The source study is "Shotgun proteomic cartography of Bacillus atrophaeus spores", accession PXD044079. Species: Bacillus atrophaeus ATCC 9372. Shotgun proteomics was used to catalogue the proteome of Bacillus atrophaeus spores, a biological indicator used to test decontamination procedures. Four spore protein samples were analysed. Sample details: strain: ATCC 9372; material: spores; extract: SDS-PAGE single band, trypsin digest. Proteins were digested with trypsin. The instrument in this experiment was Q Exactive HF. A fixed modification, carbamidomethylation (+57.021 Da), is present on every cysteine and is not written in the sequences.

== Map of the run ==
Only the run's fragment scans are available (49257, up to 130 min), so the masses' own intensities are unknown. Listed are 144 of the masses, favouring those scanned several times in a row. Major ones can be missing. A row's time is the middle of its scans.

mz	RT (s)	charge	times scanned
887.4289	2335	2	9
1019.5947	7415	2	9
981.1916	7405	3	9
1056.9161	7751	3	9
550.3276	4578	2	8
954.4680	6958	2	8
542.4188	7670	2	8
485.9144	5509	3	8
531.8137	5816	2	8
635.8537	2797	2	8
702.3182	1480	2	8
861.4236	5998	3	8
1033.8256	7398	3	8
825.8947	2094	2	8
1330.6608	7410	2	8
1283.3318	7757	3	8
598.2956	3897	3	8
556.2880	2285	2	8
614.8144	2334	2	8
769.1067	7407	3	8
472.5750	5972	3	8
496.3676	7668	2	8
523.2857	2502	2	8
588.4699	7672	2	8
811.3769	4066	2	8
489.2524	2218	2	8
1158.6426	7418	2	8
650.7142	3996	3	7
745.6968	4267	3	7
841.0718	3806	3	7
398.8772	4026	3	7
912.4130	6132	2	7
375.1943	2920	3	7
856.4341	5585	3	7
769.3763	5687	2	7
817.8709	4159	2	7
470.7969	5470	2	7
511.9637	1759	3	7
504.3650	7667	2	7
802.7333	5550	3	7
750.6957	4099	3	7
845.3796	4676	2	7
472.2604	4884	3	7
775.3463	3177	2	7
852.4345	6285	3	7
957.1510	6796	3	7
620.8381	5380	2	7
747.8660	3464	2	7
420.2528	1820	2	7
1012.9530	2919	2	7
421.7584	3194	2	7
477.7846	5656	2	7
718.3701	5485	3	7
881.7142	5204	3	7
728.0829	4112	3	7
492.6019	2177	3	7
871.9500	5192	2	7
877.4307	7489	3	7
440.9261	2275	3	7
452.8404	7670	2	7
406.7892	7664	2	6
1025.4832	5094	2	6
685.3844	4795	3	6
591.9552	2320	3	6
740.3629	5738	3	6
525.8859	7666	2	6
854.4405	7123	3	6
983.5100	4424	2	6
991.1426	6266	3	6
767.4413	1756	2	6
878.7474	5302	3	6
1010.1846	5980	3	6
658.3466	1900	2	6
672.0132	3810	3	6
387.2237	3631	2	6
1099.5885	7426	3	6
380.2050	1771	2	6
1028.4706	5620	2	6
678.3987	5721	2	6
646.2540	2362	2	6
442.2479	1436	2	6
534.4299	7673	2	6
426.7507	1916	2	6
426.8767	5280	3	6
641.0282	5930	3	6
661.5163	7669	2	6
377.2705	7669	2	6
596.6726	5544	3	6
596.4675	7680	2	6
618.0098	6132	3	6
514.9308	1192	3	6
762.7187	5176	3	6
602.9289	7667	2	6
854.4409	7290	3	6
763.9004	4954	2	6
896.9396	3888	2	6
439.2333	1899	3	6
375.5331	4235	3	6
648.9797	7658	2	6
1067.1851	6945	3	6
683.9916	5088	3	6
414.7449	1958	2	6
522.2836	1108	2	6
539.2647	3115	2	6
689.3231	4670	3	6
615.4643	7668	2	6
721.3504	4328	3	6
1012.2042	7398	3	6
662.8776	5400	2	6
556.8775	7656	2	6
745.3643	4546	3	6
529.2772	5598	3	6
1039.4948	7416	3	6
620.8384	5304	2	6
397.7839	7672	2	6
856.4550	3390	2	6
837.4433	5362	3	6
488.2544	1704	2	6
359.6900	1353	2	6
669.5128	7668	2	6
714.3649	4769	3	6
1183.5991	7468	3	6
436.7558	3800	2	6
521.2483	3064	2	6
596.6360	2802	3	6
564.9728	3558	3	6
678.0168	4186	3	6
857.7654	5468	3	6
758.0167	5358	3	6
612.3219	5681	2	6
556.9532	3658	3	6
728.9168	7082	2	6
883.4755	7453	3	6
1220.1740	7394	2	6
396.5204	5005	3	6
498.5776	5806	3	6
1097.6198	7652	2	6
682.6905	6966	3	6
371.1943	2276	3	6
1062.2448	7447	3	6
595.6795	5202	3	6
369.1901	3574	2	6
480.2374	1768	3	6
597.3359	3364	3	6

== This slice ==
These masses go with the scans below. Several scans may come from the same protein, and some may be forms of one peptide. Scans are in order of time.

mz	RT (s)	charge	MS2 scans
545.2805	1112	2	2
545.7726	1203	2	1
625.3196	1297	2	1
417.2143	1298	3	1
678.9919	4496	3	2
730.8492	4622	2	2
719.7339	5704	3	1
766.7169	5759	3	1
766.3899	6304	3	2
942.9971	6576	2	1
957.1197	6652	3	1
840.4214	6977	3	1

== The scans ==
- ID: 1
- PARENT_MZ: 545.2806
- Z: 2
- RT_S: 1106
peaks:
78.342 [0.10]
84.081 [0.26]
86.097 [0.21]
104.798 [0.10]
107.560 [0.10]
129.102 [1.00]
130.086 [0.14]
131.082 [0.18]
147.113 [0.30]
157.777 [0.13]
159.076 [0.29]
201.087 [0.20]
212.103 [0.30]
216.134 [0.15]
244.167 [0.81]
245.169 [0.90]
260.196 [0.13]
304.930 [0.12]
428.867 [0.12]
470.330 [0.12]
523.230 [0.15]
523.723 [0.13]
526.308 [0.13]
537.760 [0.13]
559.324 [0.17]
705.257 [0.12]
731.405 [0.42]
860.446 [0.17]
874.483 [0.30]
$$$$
Peptide: ASAETANGQIK (confident)
Marked peaks: 147.113 is y1, 260.196 is y2, 559.324 is y5, 731.405 is y7, 860.446 is y8, 159.076 is b2, 129.102 is y1-H2O, 130.086 is y1-NH3, 212.103 is b3-H2O, 131.082 is a2, 84.081 is imm(K-NH3), 86.097 is imm(L/I)

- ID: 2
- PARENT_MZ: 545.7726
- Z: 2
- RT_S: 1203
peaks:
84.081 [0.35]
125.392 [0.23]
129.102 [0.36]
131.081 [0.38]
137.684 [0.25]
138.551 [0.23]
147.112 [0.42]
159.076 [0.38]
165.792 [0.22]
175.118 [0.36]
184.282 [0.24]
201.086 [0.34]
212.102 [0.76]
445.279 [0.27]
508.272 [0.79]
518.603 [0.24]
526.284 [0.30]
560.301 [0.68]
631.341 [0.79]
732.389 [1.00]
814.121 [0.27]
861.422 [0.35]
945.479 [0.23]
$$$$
Relative to scan 1, the neutral mass is about 0.98 Da heavier. Shared peaks include scan 1's b2 and y1. Shifted by that mass: scan 1's y5 to 560.301, y7 to 732.389, y8 to 861.422.
Peptide: ASAETAN(+0.98)GQIK (confident)
Marked peaks: 147.112 is y1, 445.279 is y4, 560.301 is y5, 631.341 is y6, 732.389 is y7, 861.422 is y8, 159.076 is b2, 129.102 is y1-H2O, 212.102 is b3-H2O, 131.081 is a2, 201.086 is AE internal, 84.081 is imm(K-NH3)

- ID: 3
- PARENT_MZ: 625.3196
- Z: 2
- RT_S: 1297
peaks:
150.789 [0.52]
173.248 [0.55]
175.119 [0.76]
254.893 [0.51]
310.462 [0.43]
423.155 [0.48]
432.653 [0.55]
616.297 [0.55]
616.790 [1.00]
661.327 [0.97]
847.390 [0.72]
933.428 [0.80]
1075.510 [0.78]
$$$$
Peptide: VFRADSQEAAR (probable)
Marked peaks: 175.119 is y1, 661.327 is y6, 847.390 is y8, 933.428 is b8, 1075.510 is b10

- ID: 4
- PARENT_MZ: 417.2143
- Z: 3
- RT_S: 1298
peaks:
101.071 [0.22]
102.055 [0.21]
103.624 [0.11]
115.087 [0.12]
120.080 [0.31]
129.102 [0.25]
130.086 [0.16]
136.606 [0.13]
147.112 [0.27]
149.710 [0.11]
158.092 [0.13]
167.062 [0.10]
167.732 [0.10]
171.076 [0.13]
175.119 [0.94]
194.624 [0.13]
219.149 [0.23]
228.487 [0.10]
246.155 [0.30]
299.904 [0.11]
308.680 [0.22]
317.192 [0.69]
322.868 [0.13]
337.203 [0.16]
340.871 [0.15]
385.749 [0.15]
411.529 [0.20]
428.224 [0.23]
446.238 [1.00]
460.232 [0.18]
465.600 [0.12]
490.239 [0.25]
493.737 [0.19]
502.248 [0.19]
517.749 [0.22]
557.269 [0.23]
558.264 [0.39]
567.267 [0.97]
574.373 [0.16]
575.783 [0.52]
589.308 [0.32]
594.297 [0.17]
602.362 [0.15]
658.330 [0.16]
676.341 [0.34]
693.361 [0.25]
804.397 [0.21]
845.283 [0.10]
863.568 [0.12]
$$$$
Peptide: VFRADSQEAAR (confident)
Marked peaks: 175.119 is y1, 246.155 is y2, 317.192 is y3, 446.238 is y4, 502.248 is y9++, 575.783 is y10++, 589.308 is b5, 676.341 is b6, 804.397 is b7, 158.092 is y1-NH3, 428.224 is y4-H2O, 557.269 is y5-NH3, 567.267 is y10-NH3++, 658.330 is b6-H2O, 493.737 is b9-H2O++, 219.149 is a2, 490.239 is FRAD internal, 101.071 is imm(Q), 102.055 is imm(E), 120.080 is imm(F)

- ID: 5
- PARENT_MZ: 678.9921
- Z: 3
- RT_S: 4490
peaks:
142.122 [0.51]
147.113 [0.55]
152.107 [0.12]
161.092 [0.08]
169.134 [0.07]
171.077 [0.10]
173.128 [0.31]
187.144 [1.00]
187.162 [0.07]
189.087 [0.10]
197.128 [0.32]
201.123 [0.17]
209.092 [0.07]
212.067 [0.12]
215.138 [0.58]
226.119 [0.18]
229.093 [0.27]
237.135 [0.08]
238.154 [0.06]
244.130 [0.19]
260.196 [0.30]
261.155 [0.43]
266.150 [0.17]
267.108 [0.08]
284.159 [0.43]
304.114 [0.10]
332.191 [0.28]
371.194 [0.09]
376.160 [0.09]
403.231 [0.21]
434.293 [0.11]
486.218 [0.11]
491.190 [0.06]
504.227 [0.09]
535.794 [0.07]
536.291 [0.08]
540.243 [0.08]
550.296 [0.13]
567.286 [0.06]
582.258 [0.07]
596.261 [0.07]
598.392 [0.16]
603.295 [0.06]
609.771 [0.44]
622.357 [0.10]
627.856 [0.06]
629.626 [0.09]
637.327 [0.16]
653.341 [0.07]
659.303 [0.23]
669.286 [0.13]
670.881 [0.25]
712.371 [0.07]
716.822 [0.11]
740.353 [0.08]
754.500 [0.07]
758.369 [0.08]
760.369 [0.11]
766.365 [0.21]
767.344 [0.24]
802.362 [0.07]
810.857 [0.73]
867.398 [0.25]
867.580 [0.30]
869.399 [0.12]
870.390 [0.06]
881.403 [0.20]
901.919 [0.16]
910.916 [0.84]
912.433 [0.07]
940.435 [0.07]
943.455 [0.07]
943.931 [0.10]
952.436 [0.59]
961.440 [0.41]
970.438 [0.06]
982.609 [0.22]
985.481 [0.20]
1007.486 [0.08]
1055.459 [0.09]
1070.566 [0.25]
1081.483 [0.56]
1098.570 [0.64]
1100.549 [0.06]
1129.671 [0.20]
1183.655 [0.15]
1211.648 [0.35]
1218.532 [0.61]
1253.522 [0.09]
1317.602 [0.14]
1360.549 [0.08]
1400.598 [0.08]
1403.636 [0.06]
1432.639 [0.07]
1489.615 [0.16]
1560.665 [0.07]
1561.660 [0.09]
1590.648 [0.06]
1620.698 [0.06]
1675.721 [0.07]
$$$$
Peptide: ITSLSTDVHEADESFAANK (confident)
Marked peaks: 147.113 is y1, 261.155 is y2, 332.191 is y3, 403.231 is y4, 550.296 is y5, 637.327 is y6, 766.365 is y7, 881.403 is y8, 952.436 is y9, 1081.483 is y10, 1218.532 is y11, 609.771 is y11++, 1317.602 is y12, 659.303 is y12++, 1432.639 is y13, 716.822 is y13++, 767.344 is y14++, 1620.698 is y15, 810.857 is y15++, 867.398 is y16++, 910.916 is y17++, 961.440 is y18++, 215.138 is b2, 244.130 is y2-NH3, 901.919 is y17-H2O++, 197.128 is b2-H2O, 284.159 is b3-H2O, 187.144 is a2, 161.092 is TS-CO internal, 171.077 is TS-H2O internal, 173.128 is SL-CO internal, 189.087 is TS internal, 201.123 is SL internal, 237.135 is VH internal, 267.108 is HE internal, 304.114 is STD internal
Likely also present: NNFDLRPAGIIK [z=2] - 229.093 is b2, 260.196 is y2, 376.160 is b3, 491.190 is b4, 598.392 is y6, 760.369 is b6, 867.580 is y8, 985.481 is b9, 1098.570 is b10, 1129.671 is y10, 1211.648 is b11

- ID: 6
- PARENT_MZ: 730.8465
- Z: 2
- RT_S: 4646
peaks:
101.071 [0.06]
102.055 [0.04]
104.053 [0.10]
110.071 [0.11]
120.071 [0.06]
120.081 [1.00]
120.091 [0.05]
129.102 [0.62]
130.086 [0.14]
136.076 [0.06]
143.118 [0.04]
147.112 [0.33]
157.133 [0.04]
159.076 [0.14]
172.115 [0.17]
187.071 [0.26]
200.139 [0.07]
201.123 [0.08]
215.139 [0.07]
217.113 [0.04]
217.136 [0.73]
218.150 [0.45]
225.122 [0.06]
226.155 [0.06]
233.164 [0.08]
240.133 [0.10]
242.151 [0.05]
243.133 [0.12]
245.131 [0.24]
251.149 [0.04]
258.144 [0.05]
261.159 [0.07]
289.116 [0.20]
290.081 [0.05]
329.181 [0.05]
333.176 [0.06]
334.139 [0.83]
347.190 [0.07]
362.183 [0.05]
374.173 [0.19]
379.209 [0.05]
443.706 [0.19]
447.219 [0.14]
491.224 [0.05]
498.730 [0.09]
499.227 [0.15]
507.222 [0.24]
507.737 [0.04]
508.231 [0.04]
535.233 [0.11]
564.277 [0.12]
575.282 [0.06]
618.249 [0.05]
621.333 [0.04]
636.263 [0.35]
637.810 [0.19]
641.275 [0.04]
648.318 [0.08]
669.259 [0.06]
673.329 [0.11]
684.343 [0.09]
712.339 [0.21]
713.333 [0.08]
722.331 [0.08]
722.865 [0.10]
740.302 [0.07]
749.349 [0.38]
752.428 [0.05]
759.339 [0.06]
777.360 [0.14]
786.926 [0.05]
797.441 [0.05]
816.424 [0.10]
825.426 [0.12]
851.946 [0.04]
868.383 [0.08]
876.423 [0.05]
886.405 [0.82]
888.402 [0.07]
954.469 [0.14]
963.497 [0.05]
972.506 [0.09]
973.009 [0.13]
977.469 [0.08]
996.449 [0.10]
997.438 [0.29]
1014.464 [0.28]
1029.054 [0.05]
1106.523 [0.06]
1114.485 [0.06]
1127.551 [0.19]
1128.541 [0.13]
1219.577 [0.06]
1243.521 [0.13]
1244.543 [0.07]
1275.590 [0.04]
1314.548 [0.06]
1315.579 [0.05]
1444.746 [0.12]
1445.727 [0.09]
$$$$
Peptide: DAFLQHIECEAK (confident)
Marked peaks: 147.112 is y1, 218.150 is y2, 347.190 is y3, 507.222 is y4, 636.263 is y5, 749.349 is y6, 886.405 is y7, 443.706 is y7++, 1014.464 is y8, 507.737 is y8++, 1127.551 is y9, 564.277 is y9++, 637.810 is y10++, 673.329 is y11++, 187.071 is b2, 334.139 is b3, 447.219 is b4, 575.282 is b5, 712.339 is b6, 825.426 is b7, 954.469 is b8, 1114.485 is b9, 1243.521 is b10, 129.102 is y1-H2O, 130.086 is y1-NH3, 200.139 is y2-H2O, 201.123 is y2-NH3, 329.181 is y3-H2O, 618.249 is y5-H2O, 868.383 is y7-H2O, 996.449 is y8-H2O, 997.438 is y8-NH3, 498.730 is y8-H2O++, 499.227 is y8-NH3++, 159.076 is a2, 684.343 is a6, 722.331 is p-NH3++, 215.139 is IE-CO internal, 225.122 is IE-H2O internal, 233.164 is FL-CO internal, 242.151 is LQ internal, 243.133 is IE internal, 251.149 is HI internal, 261.159 is FL internal, 290.081 is EC internal, 379.209 is LQH internal, 101.071 is imm(Q), 102.055 is imm(E), 110.071 is imm(H), 120.081 is imm(F)
Likely also present: MIEIEKPKIETVEISDDAK [z=3] - 245.131 is b2, 333.176 is y3, 374.173 is b3, 535.233 is y5, 648.318 is y6, 777.360 is y7, 876.423 is y8, 977.469 is y9, 1106.523 is y10, 1444.746 is y13

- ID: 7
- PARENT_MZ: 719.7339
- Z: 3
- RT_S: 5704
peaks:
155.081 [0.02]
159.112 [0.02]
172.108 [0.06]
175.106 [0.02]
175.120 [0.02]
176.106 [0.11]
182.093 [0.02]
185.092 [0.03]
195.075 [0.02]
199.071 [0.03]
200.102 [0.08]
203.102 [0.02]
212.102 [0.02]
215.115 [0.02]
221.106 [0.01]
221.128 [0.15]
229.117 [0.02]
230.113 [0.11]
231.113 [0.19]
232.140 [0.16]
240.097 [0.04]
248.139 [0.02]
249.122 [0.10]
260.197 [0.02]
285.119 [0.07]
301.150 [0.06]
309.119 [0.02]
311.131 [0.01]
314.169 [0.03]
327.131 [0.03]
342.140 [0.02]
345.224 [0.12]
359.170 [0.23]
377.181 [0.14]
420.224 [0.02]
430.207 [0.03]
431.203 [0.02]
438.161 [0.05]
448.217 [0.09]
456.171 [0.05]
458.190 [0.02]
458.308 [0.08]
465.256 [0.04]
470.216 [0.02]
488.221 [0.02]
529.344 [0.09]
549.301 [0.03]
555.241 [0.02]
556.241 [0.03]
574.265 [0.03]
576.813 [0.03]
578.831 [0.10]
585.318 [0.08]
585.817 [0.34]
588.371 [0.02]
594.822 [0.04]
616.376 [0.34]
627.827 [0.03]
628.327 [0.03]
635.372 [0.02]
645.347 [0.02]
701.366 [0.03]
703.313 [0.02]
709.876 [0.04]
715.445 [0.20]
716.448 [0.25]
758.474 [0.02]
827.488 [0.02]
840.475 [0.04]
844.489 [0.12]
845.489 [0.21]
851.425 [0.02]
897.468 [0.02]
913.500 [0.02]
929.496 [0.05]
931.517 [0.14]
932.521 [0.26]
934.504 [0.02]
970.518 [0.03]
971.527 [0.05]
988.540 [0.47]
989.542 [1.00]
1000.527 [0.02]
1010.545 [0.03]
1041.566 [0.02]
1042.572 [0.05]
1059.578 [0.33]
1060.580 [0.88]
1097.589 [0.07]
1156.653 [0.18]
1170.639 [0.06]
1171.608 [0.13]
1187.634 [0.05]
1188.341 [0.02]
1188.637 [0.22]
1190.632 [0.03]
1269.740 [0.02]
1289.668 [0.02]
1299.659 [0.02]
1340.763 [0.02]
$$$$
Peptide: TTTGNVELAIPSDVAVKAELK via the M+1 peak (probable)
Marked peaks: 260.197 is y2, 588.371 is y5, 758.474 is y7, 1156.653 is y11, 578.831 is y11++, 1269.740 is y12, 635.372 is y12++, 1340.763 is y13, 203.102 is b2, 1000.527 is b10, 1097.589 is b11, 1042.572 is y10-NH3, 185.092 is b2-H2O, 458.190 is b5-NH3, 175.106 is a2

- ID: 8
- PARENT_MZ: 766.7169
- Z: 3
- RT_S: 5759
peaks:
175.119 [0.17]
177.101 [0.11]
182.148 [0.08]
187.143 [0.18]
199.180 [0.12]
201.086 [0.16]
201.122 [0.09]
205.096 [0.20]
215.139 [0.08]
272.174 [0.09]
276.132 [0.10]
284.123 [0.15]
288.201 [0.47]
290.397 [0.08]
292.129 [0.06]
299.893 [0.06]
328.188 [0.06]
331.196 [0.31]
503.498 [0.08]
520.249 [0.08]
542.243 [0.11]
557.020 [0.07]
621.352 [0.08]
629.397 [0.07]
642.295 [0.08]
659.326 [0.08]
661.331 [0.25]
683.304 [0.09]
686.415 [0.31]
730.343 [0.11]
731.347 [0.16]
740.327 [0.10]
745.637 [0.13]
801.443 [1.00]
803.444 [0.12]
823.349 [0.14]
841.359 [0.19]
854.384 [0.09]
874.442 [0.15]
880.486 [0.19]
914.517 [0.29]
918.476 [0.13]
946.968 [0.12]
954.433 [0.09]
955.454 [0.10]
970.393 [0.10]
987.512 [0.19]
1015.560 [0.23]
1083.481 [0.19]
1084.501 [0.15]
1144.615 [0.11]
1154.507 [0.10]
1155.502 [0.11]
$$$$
Peptide: LANHSCGTIEAETIN(+0.98)GLIDLR (confident)
Marked peaks: 175.119 is y1, 288.201 is y2, 629.397 is y5, 686.415 is y6, 801.443 is y7, 914.517 is y8, 1015.560 is y9, 1144.615 is y10, 683.304 is b6, 740.327 is b7, 841.359 is b8, 954.433 is b9, 1083.481 is b10, 542.243 is b10++, 1154.507 is b11, 642.295 is b12++, 1084.501 is y20-NH3++, 823.349 is b8-H2O, 187.143 is TI-CO internal, 201.086 is EA internal, 215.139 is TI internal, 1155.502 is b11 M+1

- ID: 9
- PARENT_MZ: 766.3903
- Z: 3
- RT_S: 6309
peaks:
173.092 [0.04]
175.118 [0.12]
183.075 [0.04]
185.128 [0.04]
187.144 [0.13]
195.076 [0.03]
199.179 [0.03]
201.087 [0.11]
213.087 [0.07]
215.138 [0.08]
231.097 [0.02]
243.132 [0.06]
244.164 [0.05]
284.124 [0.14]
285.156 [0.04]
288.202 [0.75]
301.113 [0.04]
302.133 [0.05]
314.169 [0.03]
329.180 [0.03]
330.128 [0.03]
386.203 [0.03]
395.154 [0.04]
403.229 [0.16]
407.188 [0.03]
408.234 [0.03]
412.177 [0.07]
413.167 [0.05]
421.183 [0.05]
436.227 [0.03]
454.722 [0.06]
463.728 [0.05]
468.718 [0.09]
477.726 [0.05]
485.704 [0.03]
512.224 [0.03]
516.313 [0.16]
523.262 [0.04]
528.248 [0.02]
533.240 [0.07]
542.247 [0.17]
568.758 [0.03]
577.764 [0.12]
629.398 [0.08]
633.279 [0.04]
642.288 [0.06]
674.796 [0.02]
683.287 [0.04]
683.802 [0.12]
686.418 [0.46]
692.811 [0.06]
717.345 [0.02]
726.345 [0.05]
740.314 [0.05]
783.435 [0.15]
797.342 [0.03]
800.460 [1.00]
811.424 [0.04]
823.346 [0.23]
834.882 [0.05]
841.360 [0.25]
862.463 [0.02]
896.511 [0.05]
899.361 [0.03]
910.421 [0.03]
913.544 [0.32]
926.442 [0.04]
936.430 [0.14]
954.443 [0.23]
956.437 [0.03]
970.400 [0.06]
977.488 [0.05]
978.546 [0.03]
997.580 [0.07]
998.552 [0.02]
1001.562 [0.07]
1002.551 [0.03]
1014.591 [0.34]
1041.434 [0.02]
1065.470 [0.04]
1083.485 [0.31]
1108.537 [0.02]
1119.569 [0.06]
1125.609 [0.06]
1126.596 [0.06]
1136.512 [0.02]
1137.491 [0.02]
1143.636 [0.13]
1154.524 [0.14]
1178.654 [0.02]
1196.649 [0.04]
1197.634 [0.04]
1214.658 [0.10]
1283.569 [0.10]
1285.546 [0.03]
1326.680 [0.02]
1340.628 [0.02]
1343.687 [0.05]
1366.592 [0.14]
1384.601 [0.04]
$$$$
Against scan 8, the neutral mass is about 0.98 Da lighter. Shared peaks include that scan's b10, b10++, b11, b12++, y1, y2, y5 and y6. Shifted by that mass: scan 8's y7 to 800.460, y8 to 913.544, y9 to 1014.591, y10 to 1143.636.
Peptide: LANHSCGTIEAETINGLIDLR (confident)
Marked peaks: 175.118 is y1, 288.202 is y2, 403.229 is y3, 516.313 is y4, 629.398 is y5, 686.418 is y6, 800.460 is y7, 913.544 is y8, 1014.591 is y9, 1143.636 is y10, 185.128 is b2, 436.227 is b4, 523.262 is b5, 683.287 is b6, 740.314 is b7, 841.360 is b8, 421.183 is b8++, 954.443 is b9, 477.726 is b9++, 1083.485 is b10, 542.247 is b10++, 1154.524 is b11, 577.764 is b11++, 1283.569 is b12, 642.288 is b12++, 1384.601 is b13, 692.811 is b13++, 834.882 is b16++, 386.203 is y3-NH3, 783.435 is y7-NH3, 896.511 is y8-NH3, 1126.596 is y10-NH3, 1196.649 is y11-H2O, 1197.634 is y11-NH3, 1326.680 is y12-NH3, 823.346 is b8-H2O, 412.177 is b8-H2O++, 936.430 is b9-H2O, 468.718 is b9-H2O++, 1065.470 is b10-H2O, 533.240 is b10-H2O++, 1136.512 is b11-H2O, 1137.491 is b11-NH3, 568.758 is b11-H2O++, 633.279 is b12-H2O++, 1366.592 is b13-H2O, 683.802 is b13-H2O++, 408.234 is a4, 173.092 is EA-CO internal, 183.075 is EA-H2O internal, 187.144 is TI-CO internal, 201.087 is EA internal, 213.087 is ET-H2O internal, 215.138 is TI internal, 231.097 is ET internal, 243.132 is IE internal, 284.124 is AET-H2O internal, 285.156 is ING internal, 302.133 is AET internal, 314.169 is IEA internal, 329.180 is TIN internal, 330.128 is EAE internal

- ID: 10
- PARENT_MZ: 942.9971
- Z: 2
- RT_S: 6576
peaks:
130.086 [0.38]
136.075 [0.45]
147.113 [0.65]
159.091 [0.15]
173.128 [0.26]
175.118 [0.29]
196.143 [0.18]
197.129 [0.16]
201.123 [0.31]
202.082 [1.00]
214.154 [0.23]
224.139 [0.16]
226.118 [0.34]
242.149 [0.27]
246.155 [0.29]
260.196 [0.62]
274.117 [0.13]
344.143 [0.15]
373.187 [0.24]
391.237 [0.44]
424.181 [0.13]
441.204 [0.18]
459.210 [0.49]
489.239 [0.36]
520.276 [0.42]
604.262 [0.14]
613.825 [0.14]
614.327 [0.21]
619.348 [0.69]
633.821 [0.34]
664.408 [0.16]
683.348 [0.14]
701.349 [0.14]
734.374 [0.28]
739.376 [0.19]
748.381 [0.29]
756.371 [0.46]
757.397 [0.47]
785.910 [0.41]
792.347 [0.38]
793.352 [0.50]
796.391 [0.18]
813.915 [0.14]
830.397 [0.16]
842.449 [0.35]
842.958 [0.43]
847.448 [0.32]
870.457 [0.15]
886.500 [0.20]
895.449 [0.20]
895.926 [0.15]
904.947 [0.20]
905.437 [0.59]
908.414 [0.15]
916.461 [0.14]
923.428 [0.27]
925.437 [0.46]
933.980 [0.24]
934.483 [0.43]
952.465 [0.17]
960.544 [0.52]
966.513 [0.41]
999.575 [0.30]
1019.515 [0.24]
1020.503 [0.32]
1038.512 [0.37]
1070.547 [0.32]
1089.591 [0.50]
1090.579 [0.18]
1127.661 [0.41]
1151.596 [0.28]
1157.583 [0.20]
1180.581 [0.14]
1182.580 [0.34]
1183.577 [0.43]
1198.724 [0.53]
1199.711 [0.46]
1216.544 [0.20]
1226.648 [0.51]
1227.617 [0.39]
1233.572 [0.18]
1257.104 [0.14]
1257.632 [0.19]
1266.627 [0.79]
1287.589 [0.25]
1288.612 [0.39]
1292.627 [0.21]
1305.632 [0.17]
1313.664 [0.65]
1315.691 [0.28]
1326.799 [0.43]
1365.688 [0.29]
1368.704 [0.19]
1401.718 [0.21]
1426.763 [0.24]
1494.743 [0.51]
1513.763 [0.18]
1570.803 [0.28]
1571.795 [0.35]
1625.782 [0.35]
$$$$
Peptide: SNLGSLSHELLDVEMLK (probable)
Marked peaks: 147.113 is y1, 260.196 is y2, 391.237 is y3, 520.276 is y4, 619.348 is y5, 734.374 is y6, 847.448 is y7, 960.544 is y8, 1089.591 is y9, 1226.648 is y10, 613.825 is y10++, 1313.664 is y11, 1426.763 is y12, 757.397 is y13++, 1570.803 is y14, 785.910 is y14++, 842.449 is y15++, 202.082 is b2, 796.391 is b8, 925.437 is b9, 1038.512 is b10, 1151.596 is b11, 1266.627 is b12, 633.821 is b12++, 1365.688 is b13, 683.348 is b13++, 1494.743 is b14, 1625.782 is b15, 130.086 is y1-NH3, 748.381 is y13-H2O++, 441.204 is b5-H2O, 908.414 is b9-NH3, 1020.503 is b10-H2O, 933.980 is p-H2O++, 934.483 is p-NH3++, 173.128 is SL-CO internal, 201.123 is SL internal, 344.143 is DVE internal, 842.958 is y15++ M+1, 1571.795 is y14 M+1

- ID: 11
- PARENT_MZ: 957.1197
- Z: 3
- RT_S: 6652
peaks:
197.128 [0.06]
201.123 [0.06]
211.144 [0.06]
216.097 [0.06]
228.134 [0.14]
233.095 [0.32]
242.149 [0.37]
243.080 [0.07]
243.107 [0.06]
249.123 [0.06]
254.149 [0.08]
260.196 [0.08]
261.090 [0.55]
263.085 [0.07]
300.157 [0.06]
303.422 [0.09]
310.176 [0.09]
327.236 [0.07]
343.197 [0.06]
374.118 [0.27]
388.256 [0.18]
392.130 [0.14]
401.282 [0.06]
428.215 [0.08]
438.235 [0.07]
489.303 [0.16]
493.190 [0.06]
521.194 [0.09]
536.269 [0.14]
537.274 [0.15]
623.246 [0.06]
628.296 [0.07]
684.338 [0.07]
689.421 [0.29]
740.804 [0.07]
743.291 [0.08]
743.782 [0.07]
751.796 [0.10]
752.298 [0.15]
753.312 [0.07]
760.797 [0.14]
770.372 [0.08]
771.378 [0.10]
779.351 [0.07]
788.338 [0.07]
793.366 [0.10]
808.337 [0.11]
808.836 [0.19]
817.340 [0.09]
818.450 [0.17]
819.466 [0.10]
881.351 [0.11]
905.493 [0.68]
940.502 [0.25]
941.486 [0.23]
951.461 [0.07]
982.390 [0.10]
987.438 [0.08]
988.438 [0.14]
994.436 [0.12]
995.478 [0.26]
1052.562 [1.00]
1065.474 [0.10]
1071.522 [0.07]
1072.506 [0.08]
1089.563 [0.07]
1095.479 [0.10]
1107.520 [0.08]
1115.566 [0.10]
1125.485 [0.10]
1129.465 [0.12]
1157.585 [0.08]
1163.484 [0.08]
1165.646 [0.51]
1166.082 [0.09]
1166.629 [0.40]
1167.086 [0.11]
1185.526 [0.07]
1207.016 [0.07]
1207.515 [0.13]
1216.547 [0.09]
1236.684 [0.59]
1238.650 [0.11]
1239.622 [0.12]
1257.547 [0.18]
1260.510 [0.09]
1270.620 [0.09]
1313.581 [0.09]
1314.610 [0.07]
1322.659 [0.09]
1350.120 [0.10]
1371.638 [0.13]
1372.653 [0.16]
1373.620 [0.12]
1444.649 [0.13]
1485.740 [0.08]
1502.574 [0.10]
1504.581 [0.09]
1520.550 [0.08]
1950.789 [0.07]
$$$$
Peptide: EMMFTSNQGHDQNIAIFSESLTGAIK (confident)
Marked peaks: 260.196 is y2, 388.256 is y4, 489.303 is y5, 689.421 is y7, 905.493 is y9, 1052.562 is y10, 1165.646 is y11, 1236.684 is y12, 1115.566 is y21++, 1166.082 is y22++, 1239.622 is y23++, 261.090 is b2, 392.130 is b3, 760.797 is b13++, 817.340 is b14++, 243.080 is b2-H2O, 374.118 is b3-H2O, 1502.574 is b13-H2O, 751.796 is b13-H2O++, 808.337 is b14-H2O++, 1125.485 is b20-H2O++, 233.095 is a2, 201.123 is SL internal, 228.134 is NI internal, 242.149 is GAI internal, 243.107 is NQ internal, 249.123 is FT internal, 343.197 is LTGA internal, 752.298 is b13-H2O++ M+1, 808.836 is b14-H2O++ M+1

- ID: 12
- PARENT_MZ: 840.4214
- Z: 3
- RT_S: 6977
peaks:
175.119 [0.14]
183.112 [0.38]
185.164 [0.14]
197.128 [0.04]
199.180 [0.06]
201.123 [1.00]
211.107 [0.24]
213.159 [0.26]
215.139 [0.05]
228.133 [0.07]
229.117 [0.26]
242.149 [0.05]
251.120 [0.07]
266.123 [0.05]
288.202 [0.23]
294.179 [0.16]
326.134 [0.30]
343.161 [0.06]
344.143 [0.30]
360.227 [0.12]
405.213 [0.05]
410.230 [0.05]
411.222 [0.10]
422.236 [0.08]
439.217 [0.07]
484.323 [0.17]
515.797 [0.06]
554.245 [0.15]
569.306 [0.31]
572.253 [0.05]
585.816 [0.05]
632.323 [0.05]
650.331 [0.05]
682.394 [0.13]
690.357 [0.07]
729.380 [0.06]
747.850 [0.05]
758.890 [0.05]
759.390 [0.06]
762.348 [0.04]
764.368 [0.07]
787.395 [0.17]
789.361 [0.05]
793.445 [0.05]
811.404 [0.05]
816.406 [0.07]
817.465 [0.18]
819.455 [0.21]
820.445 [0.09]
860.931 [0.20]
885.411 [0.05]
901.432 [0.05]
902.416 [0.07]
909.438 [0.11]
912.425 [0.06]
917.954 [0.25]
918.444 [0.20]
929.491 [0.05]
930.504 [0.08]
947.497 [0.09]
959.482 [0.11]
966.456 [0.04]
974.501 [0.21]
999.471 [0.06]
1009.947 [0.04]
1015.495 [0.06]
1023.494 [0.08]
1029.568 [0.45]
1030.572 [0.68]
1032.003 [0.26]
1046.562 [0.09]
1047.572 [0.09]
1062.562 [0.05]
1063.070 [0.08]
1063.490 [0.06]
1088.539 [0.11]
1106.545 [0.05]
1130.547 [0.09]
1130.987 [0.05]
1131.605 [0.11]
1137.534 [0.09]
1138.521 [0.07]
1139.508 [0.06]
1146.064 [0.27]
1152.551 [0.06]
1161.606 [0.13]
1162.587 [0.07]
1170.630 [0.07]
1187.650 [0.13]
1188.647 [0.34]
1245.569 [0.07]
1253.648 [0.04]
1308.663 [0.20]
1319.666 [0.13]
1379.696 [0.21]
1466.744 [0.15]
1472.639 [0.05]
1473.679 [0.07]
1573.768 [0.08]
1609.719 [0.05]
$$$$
Peptide: EVDLDLNFGHAFDVQHIFQFK (probable)
Marked peaks: 294.179 is y2, 422.236 is y3, 569.306 is y4, 682.394 is y5, 819.455 is y6, 410.230 is y6++, 947.497 is y7, 1046.562 is y8, 1161.606 is y9, 1308.663 is y10, 1379.696 is y11, 690.357 is y11++, 758.890 is y12++, 1573.768 is y13, 787.395 is y13++, 860.931 is y14++, 917.954 is y15++, 974.501 is y16++, 1032.003 is y17++, 1088.539 is y18++, 1146.064 is y19++, 229.117 is b2, 344.143 is b3, 572.253 is b5, 1473.679 is b13, 405.213 is y3-NH3, 1029.568 is y8-NH3, 909.438 is y15-NH3++, 1023.494 is y17-NH3++, 1137.534 is y19-NH3++, 211.107 is b2-H2O, 326.134 is b3-H2O, 439.217 is b4-H2O, 554.245 is b5-H2O, 201.123 is a2, 228.133 is LN internal, 266.123 is QH internal, 343.161 is DLN internal, 759.390 is y12++ M+1, 1047.572 is y8 M+1

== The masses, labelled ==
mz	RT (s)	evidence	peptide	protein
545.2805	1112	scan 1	ASAETANGQIK	DUF4097 domain-containing protein (A0ABM5M1I2)
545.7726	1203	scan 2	ASAETAN(+0.98)GQIK	DUF4097 domain-containing protein (A0ABM5M1I2)
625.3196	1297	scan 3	VFRADSQEAAR	DUF4097 domain-containing protein (A0ABM5M1I2)
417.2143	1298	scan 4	VFRADSQEAAR	DUF4097 domain-containing protein (A0ABM5M1I2)
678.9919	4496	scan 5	ITSLSTDVHEADESFAANK	DUF4097 domain-containing protein (A0ABM5M1I2)
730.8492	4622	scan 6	DAFLQHIECEAK	DUF4097 domain-containing protein (A0ABM5M1I2)
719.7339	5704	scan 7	TTTGNVELAIPSDVAVKAELK via the M+1 peak	DUF4097 domain-containing protein (A0ABM5M1I2)
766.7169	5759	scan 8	LANHSCGTIEAETIN(+0.98)GLIDLR	DUF4097 domain-containing protein (A0ABM5M1I2)
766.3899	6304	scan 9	LANHSCGTIEAETINGLIDLR	DUF4097 domain-containing protein (A0ABM5M1I2)
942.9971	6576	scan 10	SNLGSLSHELLDVEMLK	DUF4097 domain-containing protein (A0ABM5M1I2)
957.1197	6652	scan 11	EMMFTSNQGHDQNIAIFSESLTGAIK	DUF4097 domain-containing protein (A0ABM5M1I2)
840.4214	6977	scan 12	EVDLDLNFGHAFDVQHIFQFK	DUF4097 domain-containing protein (A0ABM5M1I2)

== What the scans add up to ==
- Scans 1, 2, 3, 4, 5, 6, 7, 8, 9, 10, 11 and 12: 9 peptides of DUF4097 domain-containing protein (BATR1942_15440, A0ABM5M1I2). These scans cover residues 40-58, 82-102, 136-158, 225-256, 287-324 and 333-358 of its 364 residues.